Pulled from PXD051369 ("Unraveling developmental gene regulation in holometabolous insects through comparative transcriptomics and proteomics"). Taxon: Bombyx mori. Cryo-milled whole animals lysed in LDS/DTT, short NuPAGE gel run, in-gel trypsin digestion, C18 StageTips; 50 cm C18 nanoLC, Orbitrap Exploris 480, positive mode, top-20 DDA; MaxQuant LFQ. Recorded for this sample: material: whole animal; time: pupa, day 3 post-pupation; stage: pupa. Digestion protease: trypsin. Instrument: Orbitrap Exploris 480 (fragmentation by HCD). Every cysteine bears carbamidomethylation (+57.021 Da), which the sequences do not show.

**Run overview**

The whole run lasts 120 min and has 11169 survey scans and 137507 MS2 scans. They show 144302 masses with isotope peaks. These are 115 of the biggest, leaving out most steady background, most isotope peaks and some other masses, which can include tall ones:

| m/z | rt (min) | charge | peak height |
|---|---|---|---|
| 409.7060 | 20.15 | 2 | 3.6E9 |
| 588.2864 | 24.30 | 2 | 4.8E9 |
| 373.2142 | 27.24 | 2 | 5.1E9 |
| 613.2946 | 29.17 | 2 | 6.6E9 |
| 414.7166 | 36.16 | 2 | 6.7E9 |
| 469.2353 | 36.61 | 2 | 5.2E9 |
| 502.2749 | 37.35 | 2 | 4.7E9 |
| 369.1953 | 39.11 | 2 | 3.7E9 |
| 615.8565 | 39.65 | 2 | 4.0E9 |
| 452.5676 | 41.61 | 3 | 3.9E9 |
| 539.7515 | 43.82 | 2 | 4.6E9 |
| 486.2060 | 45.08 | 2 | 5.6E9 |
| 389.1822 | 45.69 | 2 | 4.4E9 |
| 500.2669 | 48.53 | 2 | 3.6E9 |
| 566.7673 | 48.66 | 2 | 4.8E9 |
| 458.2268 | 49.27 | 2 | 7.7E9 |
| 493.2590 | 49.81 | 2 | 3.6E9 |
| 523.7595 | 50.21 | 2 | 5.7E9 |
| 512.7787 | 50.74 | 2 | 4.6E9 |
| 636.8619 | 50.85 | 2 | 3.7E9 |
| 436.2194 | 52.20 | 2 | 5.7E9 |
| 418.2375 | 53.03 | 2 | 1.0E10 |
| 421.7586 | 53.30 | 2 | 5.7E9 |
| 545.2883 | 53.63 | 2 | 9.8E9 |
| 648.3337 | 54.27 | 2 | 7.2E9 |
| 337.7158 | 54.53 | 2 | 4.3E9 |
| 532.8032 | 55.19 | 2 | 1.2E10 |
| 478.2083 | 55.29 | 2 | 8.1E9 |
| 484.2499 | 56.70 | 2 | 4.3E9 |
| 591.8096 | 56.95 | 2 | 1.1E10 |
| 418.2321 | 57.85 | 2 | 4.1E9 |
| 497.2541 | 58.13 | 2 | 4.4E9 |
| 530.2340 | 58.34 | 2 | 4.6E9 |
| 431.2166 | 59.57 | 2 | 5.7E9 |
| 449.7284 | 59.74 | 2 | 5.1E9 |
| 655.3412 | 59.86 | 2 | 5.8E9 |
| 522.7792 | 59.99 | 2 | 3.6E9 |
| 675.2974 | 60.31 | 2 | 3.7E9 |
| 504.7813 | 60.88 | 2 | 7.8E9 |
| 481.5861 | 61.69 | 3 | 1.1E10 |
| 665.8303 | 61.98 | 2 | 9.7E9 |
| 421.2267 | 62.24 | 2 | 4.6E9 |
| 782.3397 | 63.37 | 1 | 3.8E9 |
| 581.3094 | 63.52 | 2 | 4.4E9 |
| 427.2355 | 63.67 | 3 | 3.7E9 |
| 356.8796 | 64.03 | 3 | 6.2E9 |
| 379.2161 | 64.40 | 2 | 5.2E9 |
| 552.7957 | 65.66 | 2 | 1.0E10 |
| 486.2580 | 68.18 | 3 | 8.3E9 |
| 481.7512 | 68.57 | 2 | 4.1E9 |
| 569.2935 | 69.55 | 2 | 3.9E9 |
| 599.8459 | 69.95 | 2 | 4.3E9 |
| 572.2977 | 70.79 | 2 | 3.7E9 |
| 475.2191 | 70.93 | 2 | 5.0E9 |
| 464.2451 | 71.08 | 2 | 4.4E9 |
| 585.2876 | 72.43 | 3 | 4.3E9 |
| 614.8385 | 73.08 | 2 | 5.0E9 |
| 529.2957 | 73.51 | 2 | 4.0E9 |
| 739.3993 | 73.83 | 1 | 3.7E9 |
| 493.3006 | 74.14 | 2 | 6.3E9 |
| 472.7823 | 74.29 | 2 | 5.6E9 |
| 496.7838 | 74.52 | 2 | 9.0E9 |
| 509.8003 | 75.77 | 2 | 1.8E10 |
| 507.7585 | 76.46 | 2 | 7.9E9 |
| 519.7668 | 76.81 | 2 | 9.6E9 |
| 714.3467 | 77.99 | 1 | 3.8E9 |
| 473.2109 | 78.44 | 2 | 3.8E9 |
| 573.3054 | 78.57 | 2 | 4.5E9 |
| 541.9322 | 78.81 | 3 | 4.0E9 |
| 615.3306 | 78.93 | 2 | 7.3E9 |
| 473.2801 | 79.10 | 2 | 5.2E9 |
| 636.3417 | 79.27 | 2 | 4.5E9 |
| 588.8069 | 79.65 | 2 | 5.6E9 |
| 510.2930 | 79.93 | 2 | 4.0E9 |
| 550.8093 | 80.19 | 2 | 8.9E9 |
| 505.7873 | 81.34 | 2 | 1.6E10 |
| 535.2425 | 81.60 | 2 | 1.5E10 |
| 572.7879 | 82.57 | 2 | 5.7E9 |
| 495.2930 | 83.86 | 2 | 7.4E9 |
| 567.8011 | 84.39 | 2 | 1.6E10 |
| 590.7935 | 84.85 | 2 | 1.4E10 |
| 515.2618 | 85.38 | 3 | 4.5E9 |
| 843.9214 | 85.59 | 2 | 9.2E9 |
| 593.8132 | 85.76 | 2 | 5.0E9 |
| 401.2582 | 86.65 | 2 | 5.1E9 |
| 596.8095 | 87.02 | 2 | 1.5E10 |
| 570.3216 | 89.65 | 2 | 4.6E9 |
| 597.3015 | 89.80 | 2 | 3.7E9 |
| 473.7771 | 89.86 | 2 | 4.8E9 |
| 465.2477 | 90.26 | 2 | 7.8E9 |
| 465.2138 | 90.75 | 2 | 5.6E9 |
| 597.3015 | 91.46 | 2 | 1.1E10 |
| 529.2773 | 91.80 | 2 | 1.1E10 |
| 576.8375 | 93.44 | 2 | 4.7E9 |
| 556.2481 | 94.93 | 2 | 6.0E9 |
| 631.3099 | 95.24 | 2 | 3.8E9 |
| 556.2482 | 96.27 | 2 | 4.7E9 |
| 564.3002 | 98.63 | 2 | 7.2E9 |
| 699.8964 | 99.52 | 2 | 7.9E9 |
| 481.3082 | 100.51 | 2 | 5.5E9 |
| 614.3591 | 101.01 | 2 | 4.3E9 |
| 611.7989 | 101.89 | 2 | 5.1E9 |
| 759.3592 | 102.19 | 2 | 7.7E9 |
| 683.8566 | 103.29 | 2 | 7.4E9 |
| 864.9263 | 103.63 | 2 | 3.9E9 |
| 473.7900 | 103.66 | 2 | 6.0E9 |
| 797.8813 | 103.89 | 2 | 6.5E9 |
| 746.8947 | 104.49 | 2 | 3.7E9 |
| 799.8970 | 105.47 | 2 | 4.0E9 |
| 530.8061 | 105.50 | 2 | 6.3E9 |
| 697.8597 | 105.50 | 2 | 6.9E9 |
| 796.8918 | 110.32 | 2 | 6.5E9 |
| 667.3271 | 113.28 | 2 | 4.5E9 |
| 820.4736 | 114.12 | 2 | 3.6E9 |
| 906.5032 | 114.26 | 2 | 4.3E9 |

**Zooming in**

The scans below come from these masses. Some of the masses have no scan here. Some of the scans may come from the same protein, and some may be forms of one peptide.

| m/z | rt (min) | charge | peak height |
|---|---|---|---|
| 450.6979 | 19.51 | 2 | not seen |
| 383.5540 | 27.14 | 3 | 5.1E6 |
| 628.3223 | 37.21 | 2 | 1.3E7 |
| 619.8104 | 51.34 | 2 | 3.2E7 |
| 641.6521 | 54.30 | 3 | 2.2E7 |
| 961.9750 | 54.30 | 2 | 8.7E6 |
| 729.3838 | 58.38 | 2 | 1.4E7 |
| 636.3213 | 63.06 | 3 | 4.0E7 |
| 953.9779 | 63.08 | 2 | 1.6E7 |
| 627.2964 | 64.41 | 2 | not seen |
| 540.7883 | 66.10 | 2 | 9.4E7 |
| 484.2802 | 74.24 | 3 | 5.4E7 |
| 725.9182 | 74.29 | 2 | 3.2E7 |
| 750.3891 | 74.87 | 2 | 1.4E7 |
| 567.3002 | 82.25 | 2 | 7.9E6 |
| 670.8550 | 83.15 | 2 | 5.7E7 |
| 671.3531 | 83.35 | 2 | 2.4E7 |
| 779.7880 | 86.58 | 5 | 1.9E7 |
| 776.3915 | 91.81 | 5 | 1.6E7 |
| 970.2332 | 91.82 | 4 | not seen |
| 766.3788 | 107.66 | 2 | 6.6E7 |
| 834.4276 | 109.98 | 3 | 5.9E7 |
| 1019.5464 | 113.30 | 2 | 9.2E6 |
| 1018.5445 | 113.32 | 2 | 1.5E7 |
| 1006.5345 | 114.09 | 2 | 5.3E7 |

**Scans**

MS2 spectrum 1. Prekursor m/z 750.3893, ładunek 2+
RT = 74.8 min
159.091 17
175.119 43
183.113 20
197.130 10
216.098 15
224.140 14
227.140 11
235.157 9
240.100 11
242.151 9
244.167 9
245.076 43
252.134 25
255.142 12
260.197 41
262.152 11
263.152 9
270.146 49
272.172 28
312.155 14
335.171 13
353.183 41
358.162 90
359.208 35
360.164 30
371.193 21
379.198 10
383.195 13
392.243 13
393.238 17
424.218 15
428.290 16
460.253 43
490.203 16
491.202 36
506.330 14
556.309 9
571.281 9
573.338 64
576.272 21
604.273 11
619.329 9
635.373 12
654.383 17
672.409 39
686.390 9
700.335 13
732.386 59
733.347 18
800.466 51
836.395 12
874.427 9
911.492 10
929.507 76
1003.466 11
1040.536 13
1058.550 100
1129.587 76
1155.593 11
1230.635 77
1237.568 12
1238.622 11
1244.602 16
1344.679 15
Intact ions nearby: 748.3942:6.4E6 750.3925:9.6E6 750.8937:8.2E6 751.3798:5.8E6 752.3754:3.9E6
Sequence: [Acetyl]-LNTAEEQVLTSPR - 0.85
Protein: Class II aldolase/adducin N-terminal domain-containing protein (A0A8R2RAS1)
Ions assigned: 175.119 (y1); 216.098 (internal NT); 242.151 (a2); 252.134 (b2-H2O); 270.146 (b2); 272.172 (y2); 353.183 (b3-H2O); 359.208 (y3); 371.193 (b3); 424.218 (b4-H2O); 460.253 (y4); 556.309 (y5-NH3); 573.338 (y5); 672.409 (y6); 800.466 (y7); 911.492 (y8-H2O); 929.507 (y8); 1040.536 (b9); 1058.550 (y9); 1129.587 (y10); 1230.635 (y11); 1344.679 (y12)

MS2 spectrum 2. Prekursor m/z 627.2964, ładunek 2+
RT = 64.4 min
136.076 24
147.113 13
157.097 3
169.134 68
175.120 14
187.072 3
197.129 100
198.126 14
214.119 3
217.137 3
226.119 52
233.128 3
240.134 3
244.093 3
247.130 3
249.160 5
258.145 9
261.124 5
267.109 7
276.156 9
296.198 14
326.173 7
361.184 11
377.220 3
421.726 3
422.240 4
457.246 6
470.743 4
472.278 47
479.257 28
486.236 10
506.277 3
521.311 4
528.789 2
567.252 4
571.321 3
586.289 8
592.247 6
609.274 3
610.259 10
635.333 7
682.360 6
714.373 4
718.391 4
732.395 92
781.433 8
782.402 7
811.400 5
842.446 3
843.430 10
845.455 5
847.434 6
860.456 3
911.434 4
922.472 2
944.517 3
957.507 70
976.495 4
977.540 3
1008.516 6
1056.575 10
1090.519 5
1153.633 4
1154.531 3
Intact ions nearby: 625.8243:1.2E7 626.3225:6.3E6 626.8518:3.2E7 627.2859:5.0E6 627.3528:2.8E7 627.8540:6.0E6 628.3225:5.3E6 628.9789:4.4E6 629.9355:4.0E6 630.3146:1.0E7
Sequence: VGGEEFEALM[Oxidation]R - 0.90
Protein: Class II aldolase/adducin N-terminal domain-containing protein (A0A8R2RAS1)
Ions assigned: 157.097 (b2); 175.120 (y1); 214.119 (b3); 506.277 (y4); 571.321 (y5-CH4SO); 718.391 (y6-CH4SO); 847.434 (y7-CH4SO); 911.434 (y7); 1090.519 (y10-CH4SO); 1154.531 (y10)
Probably co-isolated: VPVPQPYPVEK/2 at m/z 626.85, with 147.113 (y1); 197.129 (b2); 276.156 (y2); 296.198 (b3); 472.278 (y4); 521.311 (b5); 732.395 (y6); 860.456 (y7); 957.507 (y8); 1056.575 (y9); 1153.633 (y10)

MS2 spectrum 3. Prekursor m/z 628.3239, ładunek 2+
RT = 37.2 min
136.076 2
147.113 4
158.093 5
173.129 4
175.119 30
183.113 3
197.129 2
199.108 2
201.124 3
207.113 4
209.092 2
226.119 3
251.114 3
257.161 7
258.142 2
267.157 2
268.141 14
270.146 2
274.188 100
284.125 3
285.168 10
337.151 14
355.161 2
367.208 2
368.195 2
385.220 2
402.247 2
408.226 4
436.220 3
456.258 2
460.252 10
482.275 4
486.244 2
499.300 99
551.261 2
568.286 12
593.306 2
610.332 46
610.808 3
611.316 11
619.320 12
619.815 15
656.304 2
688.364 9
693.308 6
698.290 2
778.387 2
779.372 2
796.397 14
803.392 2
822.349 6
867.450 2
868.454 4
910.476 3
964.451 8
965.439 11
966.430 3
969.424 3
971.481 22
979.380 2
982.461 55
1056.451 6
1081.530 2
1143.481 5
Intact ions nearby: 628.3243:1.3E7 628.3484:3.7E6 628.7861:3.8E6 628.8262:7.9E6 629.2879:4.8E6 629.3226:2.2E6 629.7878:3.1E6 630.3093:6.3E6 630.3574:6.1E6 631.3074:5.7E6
Sequence: QRPADIDADVR - 0.99
Protein: Class II aldolase/adducin N-terminal domain-containing protein (A0A8R2RAS1)
Ions assigned: 158.093 (y1-NH3); 175.119 (y1); 257.161 (y2-NH3); 267.157 (b2-H2O); 268.141 (b2-NH3); 274.188 (y2); 284.125 (internal PAD); 285.168 (b2); 460.252 (y4); 486.244 (y9++); 551.261 (b5-NH3); 568.286 (b5); 619.320 (prec-H2O++); 619.815 (prec-NH3++); 688.364 (y6); 778.387 (b7-H2O); 779.372 (b7-NH3); 796.397 (b7); 803.392 (y7); 964.451 (b9-H2O); 965.439 (b9-NH3); 971.481 (y9); 982.461 (b9); 1081.530 (b10)

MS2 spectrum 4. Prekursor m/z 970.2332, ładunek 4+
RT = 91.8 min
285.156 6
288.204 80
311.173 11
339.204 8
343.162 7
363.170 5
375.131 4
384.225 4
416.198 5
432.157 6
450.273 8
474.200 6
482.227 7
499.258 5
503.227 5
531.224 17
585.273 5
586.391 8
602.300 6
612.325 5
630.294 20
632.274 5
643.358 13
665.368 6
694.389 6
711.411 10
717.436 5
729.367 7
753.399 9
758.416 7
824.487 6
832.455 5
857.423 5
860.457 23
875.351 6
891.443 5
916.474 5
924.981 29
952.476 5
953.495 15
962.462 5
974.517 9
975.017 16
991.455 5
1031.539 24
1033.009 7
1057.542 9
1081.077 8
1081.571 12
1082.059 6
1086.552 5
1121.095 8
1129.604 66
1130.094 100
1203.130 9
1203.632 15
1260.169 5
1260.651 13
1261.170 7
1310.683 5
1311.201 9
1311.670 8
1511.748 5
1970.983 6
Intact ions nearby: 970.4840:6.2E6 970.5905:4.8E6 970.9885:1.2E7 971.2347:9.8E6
Sequence: VDMQGVVQDQGTTNFPVNVEGFSVHASVHAARPDLR - 0.90
Protein: Class II aldolase/adducin N-terminal domain-containing protein (A0A8R2RAS1)
Ions assigned: 285.156 (internal QGV); 288.204 (y2); 311.173 (internal PVN); 343.162 (internal VQD); 363.170 (internal TNF); 384.225 (internal QGVV); 416.198 (internal MQGV); 432.157 (internal DMQG); 474.200 (b4); 531.224 (b5); 602.300 (a6); 630.294 (b6); 665.368 (y12++); 729.367 (b7); 753.399 (y21+++); 758.416 (y14++); 857.423 (b8); 860.457 (y16++); 916.474 (y17-NH3++); 924.981 (y17++); 974.517 (y18++); 975.017 (y18++ iso1); 1031.539 (y19++); 1081.077 (y20++); 1081.571 (y20++ iso1); 1121.095 (y21-NH3++); 1129.604 (y21++); 1203.130 (y22++); 1203.632 (y22++ iso1); 1260.169 (y23++); 1310.683 (y24++)

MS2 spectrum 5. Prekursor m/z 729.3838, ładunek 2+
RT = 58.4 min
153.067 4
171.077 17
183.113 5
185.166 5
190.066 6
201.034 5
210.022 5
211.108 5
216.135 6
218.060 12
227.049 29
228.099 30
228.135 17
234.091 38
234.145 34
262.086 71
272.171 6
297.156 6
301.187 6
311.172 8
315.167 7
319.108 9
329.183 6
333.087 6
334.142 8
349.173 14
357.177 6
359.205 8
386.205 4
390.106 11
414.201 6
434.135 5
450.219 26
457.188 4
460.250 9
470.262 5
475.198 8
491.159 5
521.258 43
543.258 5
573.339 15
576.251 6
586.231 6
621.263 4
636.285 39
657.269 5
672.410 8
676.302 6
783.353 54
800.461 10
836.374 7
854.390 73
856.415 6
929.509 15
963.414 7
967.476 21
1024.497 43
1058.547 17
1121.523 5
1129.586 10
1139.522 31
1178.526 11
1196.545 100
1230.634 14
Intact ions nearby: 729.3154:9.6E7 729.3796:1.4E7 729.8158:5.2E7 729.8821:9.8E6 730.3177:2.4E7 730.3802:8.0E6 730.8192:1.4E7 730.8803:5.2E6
Compared with scan 1, this peptide measures about 42.01 Da lighter. Recurring here: scan 1's y4, y5, y6, y7, y8, y9, y10 and y11. Moved by the same mass: that scan's b2 to 228.135, b3 to 329.183.
Sequence: LNTAEEQVLTSPR - 0.99
Protein: Class II aldolase/adducin N-terminal domain-containing protein (A0A8R2RAS1)
Ions assigned: 211.108 (b2-NH3); 228.135 (b2); 272.171 (y2); 301.187 (a3); 311.172 (b3-H2O); 329.183 (b3); 359.205 (y3); 460.250 (y4); 521.258 (y9-NH3++); 573.339 (y5); 672.410 (y6); 800.461 (y7); 929.509 (y8); 1058.547 (y9); 1129.586 (y10); 1230.634 (y11)

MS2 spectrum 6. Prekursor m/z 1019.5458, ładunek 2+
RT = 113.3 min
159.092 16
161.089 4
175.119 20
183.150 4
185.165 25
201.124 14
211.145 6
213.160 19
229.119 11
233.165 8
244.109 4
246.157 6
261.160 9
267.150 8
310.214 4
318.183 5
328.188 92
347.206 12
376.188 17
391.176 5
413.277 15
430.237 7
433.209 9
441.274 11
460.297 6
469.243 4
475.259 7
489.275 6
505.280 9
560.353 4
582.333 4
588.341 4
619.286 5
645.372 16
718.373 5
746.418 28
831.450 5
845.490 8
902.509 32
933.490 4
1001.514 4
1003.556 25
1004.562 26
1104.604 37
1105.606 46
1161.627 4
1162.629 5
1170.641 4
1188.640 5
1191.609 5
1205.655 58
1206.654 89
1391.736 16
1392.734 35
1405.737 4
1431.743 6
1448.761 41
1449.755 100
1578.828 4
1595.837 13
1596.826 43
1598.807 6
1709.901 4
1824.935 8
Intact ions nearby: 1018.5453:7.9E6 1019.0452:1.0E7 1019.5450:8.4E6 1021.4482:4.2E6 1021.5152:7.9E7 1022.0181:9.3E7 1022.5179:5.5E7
Sequence: LVDLFGWTTTGVTGQITAR picked at isotope +2 - 0.99
Protein: Class II aldolase/adducin N-terminal domain-containing protein (A0A8R2RAS1)
Ions assigned: 159.092 (imm W); 175.119 (y1); 185.165 (a2); 201.124 (internal VT); 213.160 (b2); 229.119 (internal DL); 233.165 (internal LF-CO); 244.109 (internal GW); 246.157 (y2); 261.160 (internal LF); 318.183 (internal LFG); 328.188 (b3); 347.206 (y3); 376.188 (internal DLF); 391.176 (internal FGW); 413.277 (a4); 433.209 (internal DLFG); 441.274 (b4); 475.259 (internal VDLF); 588.341 (b5); 746.418 (y7); 831.450 (b7); 845.490 (y8); 902.509 (y9); 1003.556 (y10); 1004.562 (y10 iso1); 1104.604 (y11); 1105.606 (y11 iso1); 1191.609 (b11); 1205.655 (y12); 1206.654 (y12 iso1); 1391.736 (b13); 1392.734 (b13 iso1); 1595.837 (y15)

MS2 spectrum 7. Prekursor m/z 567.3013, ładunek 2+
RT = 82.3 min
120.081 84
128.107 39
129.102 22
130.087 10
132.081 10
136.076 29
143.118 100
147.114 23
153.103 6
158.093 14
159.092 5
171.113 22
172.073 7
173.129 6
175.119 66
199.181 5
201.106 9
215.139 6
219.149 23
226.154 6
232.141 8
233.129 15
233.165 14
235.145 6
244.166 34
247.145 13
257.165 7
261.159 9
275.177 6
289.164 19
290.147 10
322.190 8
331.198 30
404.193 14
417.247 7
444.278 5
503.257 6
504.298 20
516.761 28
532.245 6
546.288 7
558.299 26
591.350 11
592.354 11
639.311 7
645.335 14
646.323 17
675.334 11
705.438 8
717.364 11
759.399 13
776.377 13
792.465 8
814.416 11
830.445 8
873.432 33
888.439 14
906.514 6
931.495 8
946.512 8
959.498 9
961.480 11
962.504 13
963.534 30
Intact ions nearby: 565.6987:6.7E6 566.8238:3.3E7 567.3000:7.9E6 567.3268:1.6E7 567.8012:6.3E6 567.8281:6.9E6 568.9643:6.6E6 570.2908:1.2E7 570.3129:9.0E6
Sequence: no confident match

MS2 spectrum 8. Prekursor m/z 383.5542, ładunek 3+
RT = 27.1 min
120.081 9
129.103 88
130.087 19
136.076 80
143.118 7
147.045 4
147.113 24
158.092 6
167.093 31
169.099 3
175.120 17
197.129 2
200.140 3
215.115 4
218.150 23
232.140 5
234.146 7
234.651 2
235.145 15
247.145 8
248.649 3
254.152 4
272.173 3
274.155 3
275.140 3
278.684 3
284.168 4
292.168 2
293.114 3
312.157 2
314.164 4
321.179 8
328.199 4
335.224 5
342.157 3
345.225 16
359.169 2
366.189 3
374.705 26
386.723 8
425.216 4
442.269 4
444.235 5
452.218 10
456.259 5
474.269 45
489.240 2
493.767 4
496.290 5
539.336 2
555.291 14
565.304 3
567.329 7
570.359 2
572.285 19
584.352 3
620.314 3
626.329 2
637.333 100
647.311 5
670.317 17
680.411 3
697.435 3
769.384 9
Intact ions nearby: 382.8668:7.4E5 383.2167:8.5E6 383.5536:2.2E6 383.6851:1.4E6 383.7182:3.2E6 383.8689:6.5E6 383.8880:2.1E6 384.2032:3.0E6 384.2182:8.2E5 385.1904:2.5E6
Sequence: KRVEALMSSK - 0.90
Protein: Class II aldolase/adducin N-terminal domain-containing protein (A0A8R2RAS1)
Ions assigned: 129.103 (y1-H2O); 130.087 (y1-NH3); 147.113 (y1); 234.146 (y2); 248.649 (b4-NH3++); 284.168 (b5-NH3++); 321.179 (y3); 452.218 (y4); 496.290 (b4-NH3); 565.304 (y5); 567.329 (b5-NH3); 584.352 (b5); 680.411 (b6-NH3); 697.435 (b6)

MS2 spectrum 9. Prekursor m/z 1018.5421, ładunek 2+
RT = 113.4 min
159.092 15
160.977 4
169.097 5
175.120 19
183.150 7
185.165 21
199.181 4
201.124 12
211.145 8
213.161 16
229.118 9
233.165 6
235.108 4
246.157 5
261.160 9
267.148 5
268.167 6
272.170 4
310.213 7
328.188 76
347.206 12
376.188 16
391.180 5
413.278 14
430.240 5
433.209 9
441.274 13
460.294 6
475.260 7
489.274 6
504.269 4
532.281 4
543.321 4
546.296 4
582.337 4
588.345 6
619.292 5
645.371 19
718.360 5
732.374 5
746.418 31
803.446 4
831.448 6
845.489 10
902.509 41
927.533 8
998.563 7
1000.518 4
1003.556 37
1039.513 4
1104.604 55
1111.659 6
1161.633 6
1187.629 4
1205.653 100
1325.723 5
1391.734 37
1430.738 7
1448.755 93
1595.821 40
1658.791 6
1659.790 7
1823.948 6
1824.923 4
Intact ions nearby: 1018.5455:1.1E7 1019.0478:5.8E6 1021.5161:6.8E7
Sequence: LVDLFGWTTTGVTGQITAR - 0.99
Protein: Class II aldolase/adducin N-terminal domain-containing protein (A0A8R2RAS1)
Ions assigned: 159.092 (imm W); 175.120 (y1); 185.165 (a2); 201.124 (internal VT); 213.161 (b2); 229.118 (internal DL); 233.165 (internal LF-CO); 246.157 (y2); 261.160 (internal LF); 328.188 (b3); 347.206 (y3); 376.188 (internal DLF); 391.180 (internal FGW); 413.278 (a4); 433.209 (internal DLFG); 441.274 (b4); 460.294 (y4); 475.260 (internal VDLF); 588.345 (b5); 645.371 (b6); 746.418 (y7); 803.446 (a7); 831.448 (b7); 845.489 (y8); 902.509 (y9); 1003.556 (y10); 1104.604 (y11); 1205.653 (y12); 1391.734 (b13); 1430.738 (b14-H2O); 1448.755 (b14); 1595.821 (y15); 1823.948 (y17)

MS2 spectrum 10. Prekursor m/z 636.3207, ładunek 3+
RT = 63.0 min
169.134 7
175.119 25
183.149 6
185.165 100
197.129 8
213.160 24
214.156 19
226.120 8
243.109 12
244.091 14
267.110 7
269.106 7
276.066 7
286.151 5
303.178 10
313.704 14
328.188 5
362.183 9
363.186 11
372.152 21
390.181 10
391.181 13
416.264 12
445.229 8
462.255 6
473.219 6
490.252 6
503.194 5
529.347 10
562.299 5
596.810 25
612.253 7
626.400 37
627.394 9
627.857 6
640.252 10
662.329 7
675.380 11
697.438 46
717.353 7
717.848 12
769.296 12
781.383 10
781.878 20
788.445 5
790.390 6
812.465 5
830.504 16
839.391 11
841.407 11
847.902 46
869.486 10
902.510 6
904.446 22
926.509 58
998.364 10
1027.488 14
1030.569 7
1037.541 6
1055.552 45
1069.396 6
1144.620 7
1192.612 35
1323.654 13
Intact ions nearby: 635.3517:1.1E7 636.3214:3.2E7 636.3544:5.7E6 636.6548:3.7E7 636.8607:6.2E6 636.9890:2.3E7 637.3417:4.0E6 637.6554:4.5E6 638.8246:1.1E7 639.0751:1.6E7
Sequence: VLDQQMHEGGDAPLLQR - 0.99
Protein: Class II aldolase/adducin N-terminal domain-containing protein (A0A8R2RAS1)
Ions assigned: 175.119 (y1); 185.165 (a2); 213.160 (b2); 267.110 (internal HE); 269.106 (internal MH); 286.151 (y2-NH3); 303.178 (y2); 313.704 (y5++); 328.188 (b3); 372.152 (internal DQQ); 416.264 (y3); 503.194 (internal DQQM); 529.347 (y4); 596.810 (y11++); 626.400 (y5); 662.329 (y12++); 697.438 (y6); 717.353 (y13-H2O++); 717.848 (y13-NH3++); 781.383 (y14-H2O++); 781.878 (y14-NH3++); 790.390 (y14++); 812.465 (y7); 839.391 (y15-NH3++); 847.902 (y15++); 869.486 (y8); 904.446 (y16++); 926.509 (y9); 1037.541 (y10-H2O); 1055.552 (y10); 1192.612 (y11); 1323.654 (y12)

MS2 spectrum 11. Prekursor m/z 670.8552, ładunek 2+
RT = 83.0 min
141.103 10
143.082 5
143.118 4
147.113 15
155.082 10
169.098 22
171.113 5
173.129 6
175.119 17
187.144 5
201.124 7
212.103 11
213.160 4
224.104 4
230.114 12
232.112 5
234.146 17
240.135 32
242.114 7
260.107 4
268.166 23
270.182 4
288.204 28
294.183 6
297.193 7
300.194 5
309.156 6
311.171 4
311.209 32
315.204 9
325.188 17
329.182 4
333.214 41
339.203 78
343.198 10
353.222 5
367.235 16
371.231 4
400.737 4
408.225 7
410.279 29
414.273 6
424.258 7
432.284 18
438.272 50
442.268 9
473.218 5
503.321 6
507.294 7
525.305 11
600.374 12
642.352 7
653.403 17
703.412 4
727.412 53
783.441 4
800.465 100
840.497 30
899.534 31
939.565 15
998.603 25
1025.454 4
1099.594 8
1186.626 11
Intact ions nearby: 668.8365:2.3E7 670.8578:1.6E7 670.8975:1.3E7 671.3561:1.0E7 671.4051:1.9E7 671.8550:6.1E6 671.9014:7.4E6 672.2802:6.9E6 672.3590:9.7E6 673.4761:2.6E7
Sequence: GPSCVLPINDIR - 0.99
Protein: Class II aldolase/adducin N-terminal domain-containing protein (A0A8R2RAS1)
Ions assigned: 155.082 (b2); 175.119 (y1); 224.104 (b3-H2O); 242.114 (b3); 288.204 (y2); 727.412 (y6); 840.497 (y7); 939.565 (y8); 1099.594 (y9); 1186.626 (y10)

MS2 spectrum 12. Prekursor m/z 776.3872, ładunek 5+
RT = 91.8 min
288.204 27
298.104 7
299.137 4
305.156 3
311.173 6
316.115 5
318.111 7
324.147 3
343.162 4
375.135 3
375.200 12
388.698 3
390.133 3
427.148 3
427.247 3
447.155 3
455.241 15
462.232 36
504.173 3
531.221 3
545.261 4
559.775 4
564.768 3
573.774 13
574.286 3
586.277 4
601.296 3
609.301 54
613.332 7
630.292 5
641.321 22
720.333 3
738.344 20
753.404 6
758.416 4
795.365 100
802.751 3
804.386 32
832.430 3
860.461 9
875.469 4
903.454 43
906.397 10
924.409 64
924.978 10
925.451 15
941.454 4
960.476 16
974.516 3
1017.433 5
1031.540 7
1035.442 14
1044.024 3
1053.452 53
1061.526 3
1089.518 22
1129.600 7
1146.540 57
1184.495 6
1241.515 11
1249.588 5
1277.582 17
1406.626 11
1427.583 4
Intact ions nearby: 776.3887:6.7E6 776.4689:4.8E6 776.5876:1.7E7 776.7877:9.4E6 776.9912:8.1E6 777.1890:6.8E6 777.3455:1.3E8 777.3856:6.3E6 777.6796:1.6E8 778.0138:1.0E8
The same neutral mass as scan 4, at another charge and at about the same time. Shared peaks include scan 4's y2, y14++, y16++, y17++, y18++, y19++, y21++ and y21+++.
Sequence: VDMQGVVQDQGTTNFPVNVEGFSVHASVHAARPDLR - 0.90
Protein: Class II aldolase/adducin N-terminal domain-containing protein (A0A8R2RAS1)
Ions assigned: 288.204 (y2); 531.221 (b5); 630.292 (b6); 753.404 (y21+++); 758.416 (y14++); 860.461 (y16++); 924.978 (y17++); 974.516 (y18++); 1031.540 (y19++); 1129.600 (y21++)
Probably co-isolated: AFVHWYVGEGMEEGEFSEAR/3 at m/z 777.34, with 375.200 (y3); 455.241 (b4); 462.232 (y4); 609.301 (y5); 641.321 (b5); 738.344 (y6); 795.365 (y7); 804.386 (b6); 903.454 (b7); 924.409 (y8); 960.476 (b8); 1053.452 (y9); 1089.518 (b9); 1146.540 (b10); 1184.495 (y10); 1241.515 (y11); 1277.582 (b11); 1406.626 (b12); 1427.583 (y13)

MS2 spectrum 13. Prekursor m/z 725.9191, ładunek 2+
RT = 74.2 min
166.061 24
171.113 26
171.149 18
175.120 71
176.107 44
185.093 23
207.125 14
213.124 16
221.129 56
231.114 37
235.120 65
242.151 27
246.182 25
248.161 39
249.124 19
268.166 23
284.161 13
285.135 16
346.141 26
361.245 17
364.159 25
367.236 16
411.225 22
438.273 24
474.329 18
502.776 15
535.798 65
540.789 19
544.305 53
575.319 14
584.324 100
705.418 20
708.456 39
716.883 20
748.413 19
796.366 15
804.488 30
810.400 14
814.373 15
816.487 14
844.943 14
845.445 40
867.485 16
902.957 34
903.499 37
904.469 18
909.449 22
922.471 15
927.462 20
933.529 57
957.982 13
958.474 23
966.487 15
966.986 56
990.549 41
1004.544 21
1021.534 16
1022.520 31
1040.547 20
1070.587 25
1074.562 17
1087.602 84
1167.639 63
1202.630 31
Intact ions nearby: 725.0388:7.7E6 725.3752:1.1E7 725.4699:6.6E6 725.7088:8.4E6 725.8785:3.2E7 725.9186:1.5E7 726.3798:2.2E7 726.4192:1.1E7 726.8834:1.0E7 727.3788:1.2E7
Sequence: GLLPHEVTASSLVK - 0.99
Protein: Class II aldolase/adducin N-terminal domain-containing protein (A0A8R2RAS1)
Ions assigned: 171.113 (b2); 246.182 (y2); 535.798 (y10++); 575.319 (y11-H2O++); 584.324 (y11++); 705.418 (y7); 804.488 (y8); 933.529 (y9); 1070.587 (y10); 1074.562 (b11-H2O); 1167.639 (y11)

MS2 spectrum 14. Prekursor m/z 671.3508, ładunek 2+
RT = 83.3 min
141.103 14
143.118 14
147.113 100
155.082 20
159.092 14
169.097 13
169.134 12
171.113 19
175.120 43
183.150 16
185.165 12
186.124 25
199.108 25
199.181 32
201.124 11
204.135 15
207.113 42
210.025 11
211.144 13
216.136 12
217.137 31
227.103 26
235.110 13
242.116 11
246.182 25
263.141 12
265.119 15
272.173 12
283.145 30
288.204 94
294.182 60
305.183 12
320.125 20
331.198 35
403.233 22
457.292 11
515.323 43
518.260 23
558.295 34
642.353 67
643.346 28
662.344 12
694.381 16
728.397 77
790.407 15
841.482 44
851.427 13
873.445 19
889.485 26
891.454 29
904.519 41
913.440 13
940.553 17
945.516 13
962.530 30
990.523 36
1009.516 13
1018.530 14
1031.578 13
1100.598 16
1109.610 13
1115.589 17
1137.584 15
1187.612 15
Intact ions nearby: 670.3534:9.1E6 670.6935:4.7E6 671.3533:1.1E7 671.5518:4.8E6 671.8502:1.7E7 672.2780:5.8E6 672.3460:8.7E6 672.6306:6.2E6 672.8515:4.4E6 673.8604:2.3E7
Compared with scan 11, the neutral mass is about 0.99 Da heavier. The peaks in common include scan 11's b2, b3, y1 and y2. Moved by the same mass: scan 11's y6 to 728.397, y7 to 841.482, y8 to 940.553, y9 to 1100.598, y10 to 1187.612.
Sequence: GPSCVLPIN[Deamidated]DIR - 0.90
Protein: Class II aldolase/adducin N-terminal domain-containing protein (A0A8R2RAS1)
Ions assigned: 155.082 (b2); 175.120 (y1); 242.116 (b3); 288.204 (y2); 403.233 (y3); 518.260 (y4); 662.344 (prec-H2O++); 728.397 (y6); 841.482 (y7); 940.553 (y8); 1100.598 (y9); 1187.612 (y10)

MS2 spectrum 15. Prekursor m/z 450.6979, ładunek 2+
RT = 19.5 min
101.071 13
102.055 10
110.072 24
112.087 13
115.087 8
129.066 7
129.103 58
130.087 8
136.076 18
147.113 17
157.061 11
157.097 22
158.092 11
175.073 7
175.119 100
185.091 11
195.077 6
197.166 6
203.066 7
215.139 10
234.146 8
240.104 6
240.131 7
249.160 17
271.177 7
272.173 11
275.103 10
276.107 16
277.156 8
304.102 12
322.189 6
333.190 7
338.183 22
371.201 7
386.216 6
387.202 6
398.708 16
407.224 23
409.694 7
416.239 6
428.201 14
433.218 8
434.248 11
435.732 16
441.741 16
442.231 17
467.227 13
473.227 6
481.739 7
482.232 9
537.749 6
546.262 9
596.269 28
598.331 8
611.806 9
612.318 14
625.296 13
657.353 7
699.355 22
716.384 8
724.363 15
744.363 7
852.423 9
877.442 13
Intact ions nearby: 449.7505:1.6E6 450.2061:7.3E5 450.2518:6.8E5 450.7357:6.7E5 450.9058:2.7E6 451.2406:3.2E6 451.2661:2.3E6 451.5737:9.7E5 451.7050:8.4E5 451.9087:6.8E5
Sequence: QM[Oxidation]YEASR - 0.45
Protein: Class II aldolase/adducin N-terminal domain-containing protein (A0A8R2RAS1), if the peptide is right
Ions assigned: 101.071 (a1); 102.055 (imm E); 112.087 (imm R-NH3); 136.076 (imm Y); 158.092 (y1-NH3); 175.119 (y1); 333.190 (y3); 625.296 (y5)
Probably co-isolated: KLEQQKEEYR/3 at m/z 450.91, with 338.183 (y2); 467.227 (y3); 596.269 (y4); 724.363 (y5); 852.423 (y6)

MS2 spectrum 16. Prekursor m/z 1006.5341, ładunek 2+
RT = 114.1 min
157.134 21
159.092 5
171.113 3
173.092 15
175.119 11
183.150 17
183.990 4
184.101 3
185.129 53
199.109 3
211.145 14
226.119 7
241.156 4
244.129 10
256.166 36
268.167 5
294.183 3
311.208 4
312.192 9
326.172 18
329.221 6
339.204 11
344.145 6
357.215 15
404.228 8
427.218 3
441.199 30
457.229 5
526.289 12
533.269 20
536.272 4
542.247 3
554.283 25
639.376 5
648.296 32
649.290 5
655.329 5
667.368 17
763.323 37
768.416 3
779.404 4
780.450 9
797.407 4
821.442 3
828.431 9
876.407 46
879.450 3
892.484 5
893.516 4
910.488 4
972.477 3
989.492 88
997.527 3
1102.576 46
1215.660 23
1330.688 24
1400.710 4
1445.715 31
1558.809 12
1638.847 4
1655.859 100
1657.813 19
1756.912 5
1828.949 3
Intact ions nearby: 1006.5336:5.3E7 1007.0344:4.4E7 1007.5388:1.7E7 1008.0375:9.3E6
Sequence: LAATPLDDLILLDDETQR - 0.99
Protein: Class II aldolase/adducin N-terminal domain-containing protein (A0A8R2RAS1)
Ions assigned: 157.134 (a2); 171.113 (internal TP-CO); 173.092 (internal AT); 175.119 (y1); 183.150 (internal PL-CO); 185.129 (b2); 199.109 (internal TP); 211.145 (internal PL); 226.119 (internal AAT-H2O); 244.129 (internal AAT); 256.166 (b3); 294.183 (internal TPL-H2O); 312.192 (internal TPL); 326.172 (internal PLD); 329.221 (a4); 339.204 (b4-H2O); 344.145 (internal LDD); 357.215 (b4); 404.228 (y3); 427.218 (internal TPLD); 441.199 (internal PLDD); 457.229 (internal LDDL); 533.269 (y4); 554.283 (internal PLDDL); 648.296 (y5); 667.368 (internal PLDDLI); 763.323 (y6); 797.407 (b8); 828.431 (y14++); 876.407 (y7); 892.484 (b9-H2O); 910.488 (b9); 989.492 (y8); 997.527 (prec-H2O++); 1102.576 (y9); 1215.660 (y10); 1330.688 (y11); 1445.715 (y12); 1558.809 (y13); 1655.859 (y14); 1756.912 (y15)

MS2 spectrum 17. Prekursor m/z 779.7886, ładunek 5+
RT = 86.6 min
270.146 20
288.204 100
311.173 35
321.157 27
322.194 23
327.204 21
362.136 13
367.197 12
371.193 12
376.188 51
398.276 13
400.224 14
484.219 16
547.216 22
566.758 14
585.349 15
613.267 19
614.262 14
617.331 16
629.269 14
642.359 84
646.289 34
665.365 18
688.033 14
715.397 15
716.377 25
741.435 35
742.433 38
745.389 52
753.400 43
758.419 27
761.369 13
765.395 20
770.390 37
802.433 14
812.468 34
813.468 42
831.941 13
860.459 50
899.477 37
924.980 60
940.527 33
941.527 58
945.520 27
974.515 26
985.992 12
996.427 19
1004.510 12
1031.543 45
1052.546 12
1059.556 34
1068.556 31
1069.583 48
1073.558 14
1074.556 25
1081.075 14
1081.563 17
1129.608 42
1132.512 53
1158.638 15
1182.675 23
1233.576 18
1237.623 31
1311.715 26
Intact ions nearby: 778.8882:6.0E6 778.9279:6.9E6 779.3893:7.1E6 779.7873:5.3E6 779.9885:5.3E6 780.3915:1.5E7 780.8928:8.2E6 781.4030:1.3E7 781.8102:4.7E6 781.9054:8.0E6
Sequence: VDM[Oxidation]QGVVQDQGTTNFPVNVEGFSVHASVHAARPDLR picked at isotope +1 - 0.85
Protein: Class II aldolase/adducin N-terminal domain-containing protein (A0A8R2RAS1)
Ions assigned: 288.204 (y2); 311.173 (internal PVN); 327.204 (internal VVQ); 362.136 (b3); 547.216 (b5); 629.269 (b6-NH3); 646.289 (b6); 665.365 (y12++); 688.033 (y19+++); 753.400 (y21+++); 758.419 (y14++); 802.433 (y22+++); 831.941 (y15++); 860.459 (y16++); 924.980 (y17++); 974.515 (y18++); 1031.543 (y19++); 1081.075 (y20++); 1129.608 (y21++); 1311.715 (y12-H2O)

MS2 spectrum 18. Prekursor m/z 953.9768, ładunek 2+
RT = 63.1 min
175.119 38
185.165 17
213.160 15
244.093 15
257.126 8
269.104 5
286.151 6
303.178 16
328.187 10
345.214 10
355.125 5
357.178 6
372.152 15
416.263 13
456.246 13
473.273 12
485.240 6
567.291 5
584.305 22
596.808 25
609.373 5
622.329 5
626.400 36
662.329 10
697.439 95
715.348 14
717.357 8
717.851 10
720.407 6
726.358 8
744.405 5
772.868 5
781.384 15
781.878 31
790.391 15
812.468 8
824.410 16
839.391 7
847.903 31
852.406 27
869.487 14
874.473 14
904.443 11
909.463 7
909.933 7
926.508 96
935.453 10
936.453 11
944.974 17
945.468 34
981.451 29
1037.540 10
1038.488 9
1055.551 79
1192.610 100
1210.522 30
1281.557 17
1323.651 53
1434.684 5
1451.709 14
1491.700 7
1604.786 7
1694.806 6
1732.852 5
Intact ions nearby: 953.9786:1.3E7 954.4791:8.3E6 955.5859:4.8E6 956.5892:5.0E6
Same neutral mass as scan 10, at another charge and at about the same time. Recurring here: scan 10's y10, y11, y11++, y12, y12++, y14++, y15++ and y16++.
Sequence: VLDQQMHEGGDAPLLQR - 0.99
Protein: Class II aldolase/adducin N-terminal domain-containing protein (A0A8R2RAS1)
Ions assigned: 175.119 (y1); 185.165 (a2); 213.160 (b2); 244.093 (internal DQ); 257.126 (internal QQ); 286.151 (y2-NH3); 303.178 (y2); 328.187 (b3); 357.178 (internal LDQ); 372.152 (internal DQQ); 416.263 (y3); 456.246 (b4); 485.240 (internal LDQQ); 584.305 (b5); 596.808 (y11++); 609.373 (y5-NH3); 626.400 (y5); 662.329 (y12++); 697.439 (y6); 715.348 (b6); 717.357 (y13-H2O++); 717.851 (y13-NH3++); 726.358 (y13++); 781.384 (y14-H2O++); 781.878 (y14-NH3++); 790.391 (y14++); 812.468 (y7); 824.410 (a7); 839.391 (y15-NH3++); 847.903 (y15++); 852.406 (b7); 869.487 (y8); 904.443 (y16++); 926.508 (y9); 944.974 (prec-H2O++); 945.468 (prec-NH3++); 981.451 (b8); 1037.540 (y10-H2O); 1055.551 (y10); 1192.610 (y11); 1210.522 (b11); 1281.557 (b12); 1323.651 (y12); 1434.684 (y13-NH3); 1451.709 (y13); 1491.700 (b14); 1604.786 (b15); 1694.806 (y15); 1732.852 (b16)

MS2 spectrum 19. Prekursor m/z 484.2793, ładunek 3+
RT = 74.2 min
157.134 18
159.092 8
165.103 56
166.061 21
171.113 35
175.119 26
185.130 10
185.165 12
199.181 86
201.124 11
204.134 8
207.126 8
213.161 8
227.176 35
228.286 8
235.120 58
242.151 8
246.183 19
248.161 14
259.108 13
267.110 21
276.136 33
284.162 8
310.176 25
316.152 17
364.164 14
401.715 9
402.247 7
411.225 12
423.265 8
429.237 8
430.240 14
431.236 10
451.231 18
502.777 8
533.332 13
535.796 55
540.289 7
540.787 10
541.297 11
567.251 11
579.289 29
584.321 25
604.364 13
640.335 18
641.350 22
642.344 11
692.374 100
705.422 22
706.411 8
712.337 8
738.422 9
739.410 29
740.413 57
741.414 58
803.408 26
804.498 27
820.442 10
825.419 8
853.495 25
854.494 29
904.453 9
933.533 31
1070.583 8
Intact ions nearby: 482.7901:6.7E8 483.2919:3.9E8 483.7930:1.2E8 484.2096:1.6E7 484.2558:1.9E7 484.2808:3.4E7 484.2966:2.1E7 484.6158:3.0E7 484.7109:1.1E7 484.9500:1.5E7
Same neutral mass as scan 13, at another charge and at about the same time. Shared peaks include scan 13's b2, y2, y7, y8, y9, y10, y10++ and y11++.
Sequence: GLLPHEVTASSLVK - 0.99
Protein: Class II aldolase/adducin N-terminal domain-containing protein (A0A8R2RAS1)
Ions assigned: 171.113 (b2); 246.183 (y2); 533.332 (y5); 535.796 (y10++); 584.321 (y11++); 604.364 (y6); 705.422 (y7); 804.498 (y8); 933.533 (y9); 1070.583 (y10)

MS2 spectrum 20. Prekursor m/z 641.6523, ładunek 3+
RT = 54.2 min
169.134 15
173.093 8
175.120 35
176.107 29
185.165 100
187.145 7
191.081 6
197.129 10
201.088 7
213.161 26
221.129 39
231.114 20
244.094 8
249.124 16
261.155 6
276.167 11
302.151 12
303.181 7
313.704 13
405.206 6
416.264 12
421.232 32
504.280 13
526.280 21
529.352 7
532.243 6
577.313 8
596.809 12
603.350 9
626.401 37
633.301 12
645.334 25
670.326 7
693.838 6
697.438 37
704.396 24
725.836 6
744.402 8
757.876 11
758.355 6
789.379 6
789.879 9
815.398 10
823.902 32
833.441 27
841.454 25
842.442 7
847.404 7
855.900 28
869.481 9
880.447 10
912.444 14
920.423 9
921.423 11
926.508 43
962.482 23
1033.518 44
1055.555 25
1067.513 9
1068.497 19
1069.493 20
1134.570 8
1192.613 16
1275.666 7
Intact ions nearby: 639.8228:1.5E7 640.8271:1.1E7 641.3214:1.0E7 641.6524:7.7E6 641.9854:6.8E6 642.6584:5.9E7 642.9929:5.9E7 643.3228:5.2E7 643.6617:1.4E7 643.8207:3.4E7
Compared with scan 10, the neutral mass is about 15.99 Da heavier. Recurring here: that scan's y5, y5++, y6, y8, y9, y10, y11 and y11++. Shifted by that mass, divided by the ion's charge: scan 10's y12++ to 670.326, y15++ to 855.900, y16++ to 912.444.
Sequence: VLDQQM[Oxidation]HEGGDAPLLQR - 0.99
Protein: Class II aldolase/adducin N-terminal domain-containing protein (A0A8R2RAS1)
Ions assigned: 175.120 (y1); 185.165 (a2); 213.161 (b2); 244.094 (internal DQ); 303.181 (y2); 313.704 (y5++); 416.264 (y3); 529.352 (y4); 596.809 (y11++); 626.401 (y5); 670.326 (y12++); 697.438 (y6); 789.379 (y14-H2O++); 789.879 (y14-NH3++); 823.902 (y15-CH4SO++); 855.900 (y15++); 869.481 (y8); 880.447 (y16-CH4SO++); 912.444 (y16++); 926.508 (y9); 1055.555 (y10); 1192.613 (y11)

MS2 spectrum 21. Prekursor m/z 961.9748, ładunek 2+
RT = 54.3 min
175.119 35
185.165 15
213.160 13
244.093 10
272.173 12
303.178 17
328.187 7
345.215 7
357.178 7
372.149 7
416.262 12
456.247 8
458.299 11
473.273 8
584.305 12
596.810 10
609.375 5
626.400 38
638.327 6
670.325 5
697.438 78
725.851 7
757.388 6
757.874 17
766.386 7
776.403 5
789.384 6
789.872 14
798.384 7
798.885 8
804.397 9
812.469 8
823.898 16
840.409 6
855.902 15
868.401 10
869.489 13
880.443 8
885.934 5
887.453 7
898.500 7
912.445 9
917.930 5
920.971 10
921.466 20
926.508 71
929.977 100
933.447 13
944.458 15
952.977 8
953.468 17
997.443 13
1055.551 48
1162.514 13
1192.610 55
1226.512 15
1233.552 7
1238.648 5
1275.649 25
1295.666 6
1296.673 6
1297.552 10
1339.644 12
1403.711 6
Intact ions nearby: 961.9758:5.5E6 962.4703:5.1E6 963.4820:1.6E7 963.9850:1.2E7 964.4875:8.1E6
Same neutral mass as scan 20, at another charge and at about the same time. Shared peaks include scan 20's y8, y9, y10, y11, y11++, y12++, y15++ and y16++.
Sequence: VLDQQM[Oxidation]HEGGDAPLLQR - 0.99
Protein: Class II aldolase/adducin N-terminal domain-containing protein (A0A8R2RAS1)
Ions assigned: 175.119 (y1); 185.165 (a2); 213.160 (b2); 244.093 (internal DQ); 303.178 (y2); 328.187 (b3); 357.178 (internal LDQ); 372.149 (internal DQQ); 416.262 (y3); 456.247 (b4); 584.305 (b5); 596.810 (y11++); 609.375 (y5-NH3); 626.400 (y5); 638.327 (y12-CH4SO++); 670.325 (y12++); 697.438 (y6); 766.386 (y14-CH4SO++); 789.384 (y14-H2O++); 789.872 (y14-NH3++); 798.384 (y14++); 798.885 (y14++ iso1); 804.397 (b7-CH4SO); 812.469 (y7); 823.898 (y15-CH4SO++); 840.409 (a7); 855.902 (y15++); 868.401 (b7); 869.489 (y8); 880.443 (y16-CH4SO++); 912.445 (y16++); 926.508 (y9); 929.977 (prec-CH4SO++); 933.447 (b8-CH4SO); 952.977 (prec-H2O++); 953.468 (prec-NH3++); 997.443 (b8); 1055.551 (y10); 1162.514 (b11-CH4SO); 1192.610 (y11); 1226.512 (b11); 1233.552 (b12-CH4SO); 1275.649 (y12-CH4SO); 1297.552 (b12); 1339.644 (y12); 1403.711 (y13-CH4SO)

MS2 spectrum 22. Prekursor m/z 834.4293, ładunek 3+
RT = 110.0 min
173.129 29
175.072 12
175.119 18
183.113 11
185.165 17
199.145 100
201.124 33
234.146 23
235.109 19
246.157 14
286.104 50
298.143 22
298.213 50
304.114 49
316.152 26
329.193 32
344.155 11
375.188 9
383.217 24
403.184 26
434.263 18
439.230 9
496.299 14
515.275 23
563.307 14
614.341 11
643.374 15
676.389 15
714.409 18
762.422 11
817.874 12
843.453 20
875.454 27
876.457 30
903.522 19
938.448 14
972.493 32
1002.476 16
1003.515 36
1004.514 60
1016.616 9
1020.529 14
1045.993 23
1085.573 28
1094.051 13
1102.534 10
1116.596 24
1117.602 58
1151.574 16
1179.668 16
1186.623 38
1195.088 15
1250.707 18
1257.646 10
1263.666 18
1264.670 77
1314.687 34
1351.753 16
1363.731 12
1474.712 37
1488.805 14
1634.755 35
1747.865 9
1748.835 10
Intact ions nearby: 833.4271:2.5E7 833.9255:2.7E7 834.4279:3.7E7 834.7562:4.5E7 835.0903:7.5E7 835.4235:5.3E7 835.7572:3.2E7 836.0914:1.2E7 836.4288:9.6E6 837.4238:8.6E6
Sequence: VVVLSGAGALCCGATLEEAFLHAR - 0.99
Protein: Class II aldolase/adducin N-terminal domain-containing protein (A0A8R2RAS1)
Ions assigned: 175.119 (y1); 199.145 (b2); 246.157 (y2); 298.213 (b3); 383.217 (y3); 496.299 (y4); 643.374 (y5); 714.409 (y6); 817.874 (y14++); 843.453 (y7); 938.448 (y17++); 972.493 (y8); 1002.476 (y19++); 1045.993 (y20++); 1085.573 (y9); 1102.534 (y21++); 1186.623 (y10); 1257.646 (y11); 1314.687 (y12); 1474.712 (y13); 1634.755 (y14)
Probably co-isolated: LSDFSTAYEHTAYINLLESISK/3 at m/z 834.75, with 201.124 (b2); 234.146 (y2); 316.152 (b3); 434.263 (y4); 563.307 (y5); 676.389 (y6); 903.522 (y8); 1179.668 (y10); 1250.707 (y11); 1351.753 (y12); 1488.805 (y13)

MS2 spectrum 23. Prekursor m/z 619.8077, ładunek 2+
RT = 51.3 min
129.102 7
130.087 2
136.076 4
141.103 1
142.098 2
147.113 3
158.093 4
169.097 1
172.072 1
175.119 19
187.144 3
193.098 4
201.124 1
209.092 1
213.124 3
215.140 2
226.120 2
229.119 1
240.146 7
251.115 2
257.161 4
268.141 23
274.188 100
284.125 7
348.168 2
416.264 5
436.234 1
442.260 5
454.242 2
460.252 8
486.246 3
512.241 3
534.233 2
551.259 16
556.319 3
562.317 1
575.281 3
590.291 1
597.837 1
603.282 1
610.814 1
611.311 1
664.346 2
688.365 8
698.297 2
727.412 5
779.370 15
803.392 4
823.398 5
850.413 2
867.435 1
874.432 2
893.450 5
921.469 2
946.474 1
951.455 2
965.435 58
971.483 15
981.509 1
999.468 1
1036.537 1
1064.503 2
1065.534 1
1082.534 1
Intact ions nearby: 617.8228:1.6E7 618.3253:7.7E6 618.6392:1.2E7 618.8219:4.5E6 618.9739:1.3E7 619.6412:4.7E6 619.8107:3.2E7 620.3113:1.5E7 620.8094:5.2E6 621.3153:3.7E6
Against scan 3, the neutral mass is about 17.03 Da lighter. Shared peaks include that scan's y1, y2, y4, y6, y7, y9 and y9++. Shifted by that mass: that scan's b2 to 268.141, b5 to 551.259, b7 to 779.370, b9 to 965.435, b10 to 1064.503.
Sequence: [Gln->pyro-Glu]-QRPADIDADVR - 0.90
Protein: Class II aldolase/adducin N-terminal domain-containing protein (A0A8R2RAS1)
Ions assigned: 141.103 (internal PA-CO); 158.093 (y1-NH3); 169.097 (internal PA); 175.119 (y1); 201.124 (internal DI-CO); 229.119 (internal DI); 240.146 (a2); 251.115 (b2-NH3); 257.161 (y2-NH3); 268.141 (b2); 274.188 (y2); 284.125 (internal PAD); 348.168 (b3-NH3); 436.234 (b4); 460.252 (y4); 486.246 (y9++); 534.233 (b5-NH3); 551.259 (b5); 575.281 (y5); 664.346 (b6); 688.365 (y6); 779.370 (b7); 803.392 (y7); 850.413 (b8); 874.432 (y8); 965.435 (b9); 971.483 (y9); 1064.503 (b10)

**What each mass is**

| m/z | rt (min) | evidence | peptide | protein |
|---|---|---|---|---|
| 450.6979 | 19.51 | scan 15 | QM[Oxidation]YEASR (only a guess) | Class II aldolase/adducin N-terminal domain-containing protein (A0A8R2RAS1), if the peptide is right |
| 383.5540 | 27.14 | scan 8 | KRVEALMSSK | Class II aldolase/adducin N-terminal domain-containing protein (A0A8R2RAS1) |
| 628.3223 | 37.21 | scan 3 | QRPADIDADVR | Class II aldolase/adducin N-terminal domain-containing protein (A0A8R2RAS1) |
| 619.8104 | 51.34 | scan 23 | [Gln->pyro-Glu]-QRPADIDADVR | Class II aldolase/adducin N-terminal domain-containing protein (A0A8R2RAS1) |
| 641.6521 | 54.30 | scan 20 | VLDQQM[Oxidation]HEGGDAPLLQR | Class II aldolase/adducin N-terminal domain-containing protein (A0A8R2RAS1) |
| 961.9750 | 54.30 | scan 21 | VLDQQM[Oxidation]HEGGDAPLLQR | Class II aldolase/adducin N-terminal domain-containing protein (A0A8R2RAS1) |
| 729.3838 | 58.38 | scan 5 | LNTAEEQVLTSPR | Class II aldolase/adducin N-terminal domain-containing protein (A0A8R2RAS1) |
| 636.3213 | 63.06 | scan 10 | VLDQQMHEGGDAPLLQR | Class II aldolase/adducin N-terminal domain-containing protein (A0A8R2RAS1) |
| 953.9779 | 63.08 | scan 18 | VLDQQMHEGGDAPLLQR | Class II aldolase/adducin N-terminal domain-containing protein (A0A8R2RAS1) |
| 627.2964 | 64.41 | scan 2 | VGGEEFEALM[Oxidation]R | Class II aldolase/adducin N-terminal domain-containing protein (A0A8R2RAS1) |
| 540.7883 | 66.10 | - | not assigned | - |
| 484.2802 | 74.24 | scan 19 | GLLPHEVTASSLVK | Class II aldolase/adducin N-terminal domain-containing protein (A0A8R2RAS1) |
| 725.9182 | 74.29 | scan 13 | GLLPHEVTASSLVK | Class II aldolase/adducin N-terminal domain-containing protein (A0A8R2RAS1) |
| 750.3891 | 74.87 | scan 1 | [Acetyl]-LNTAEEQVLTSPR | Class II aldolase/adducin N-terminal domain-containing protein (A0A8R2RAS1) |
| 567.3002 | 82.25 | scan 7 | not assigned | - |
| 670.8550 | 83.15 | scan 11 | GPSCVLPINDIR | Class II aldolase/adducin N-terminal domain-containing protein (A0A8R2RAS1) |
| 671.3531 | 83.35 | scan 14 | GPSCVLPIN[Deamidated]DIR | Class II aldolase/adducin N-terminal domain-containing protein (A0A8R2RAS1) |
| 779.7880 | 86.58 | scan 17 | VDM[Oxidation]QGVVQDQGTTNFPVNVEGFSVHASVHAARPDLR picked at isotope +1 | Class II aldolase/adducin N-terminal domain-containing protein (A0A8R2RAS1) |
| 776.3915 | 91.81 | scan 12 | VDMQGVVQDQGTTNFPVNVEGFSVHASVHAARPDLR | Class II aldolase/adducin N-terminal domain-containing protein (A0A8R2RAS1) |
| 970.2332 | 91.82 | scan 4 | VDMQGVVQDQGTTNFPVNVEGFSVHASVHAARPDLR | Class II aldolase/adducin N-terminal domain-containing protein (A0A8R2RAS1) |
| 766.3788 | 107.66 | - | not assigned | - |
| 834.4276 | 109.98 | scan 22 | VVVLSGAGALCCGATLEEAFLHAR | Class II aldolase/adducin N-terminal domain-containing protein (A0A8R2RAS1) |
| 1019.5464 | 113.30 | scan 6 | LVDLFGWTTTGVTGQITAR picked at isotope +2 | Class II aldolase/adducin N-terminal domain-containing protein (A0A8R2RAS1) |
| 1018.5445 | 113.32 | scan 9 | LVDLFGWTTTGVTGQITAR | Class II aldolase/adducin N-terminal domain-containing protein (A0A8R2RAS1) |
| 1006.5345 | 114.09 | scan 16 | LAATPLDDLILLDDETQR | Class II aldolase/adducin N-terminal domain-containing protein (A0A8R2RAS1) |

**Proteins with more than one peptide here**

- Scans 1, 2, 3, 4, 5, 6, 8, 9, 10, 11, 12, 13, 14, 16, 17, 18, 19, 20, 21, 22 and 23: 11 peptides of Class II aldolase/adducin N-terminal domain-containing protein (A0A8R2RAS1). These scans cover residues 27-37, 43-52, 61-77, 93-104, 128-209, 270-293, 305-322 and 340-350 of its 1379 residues. Scan 15 may belong here too.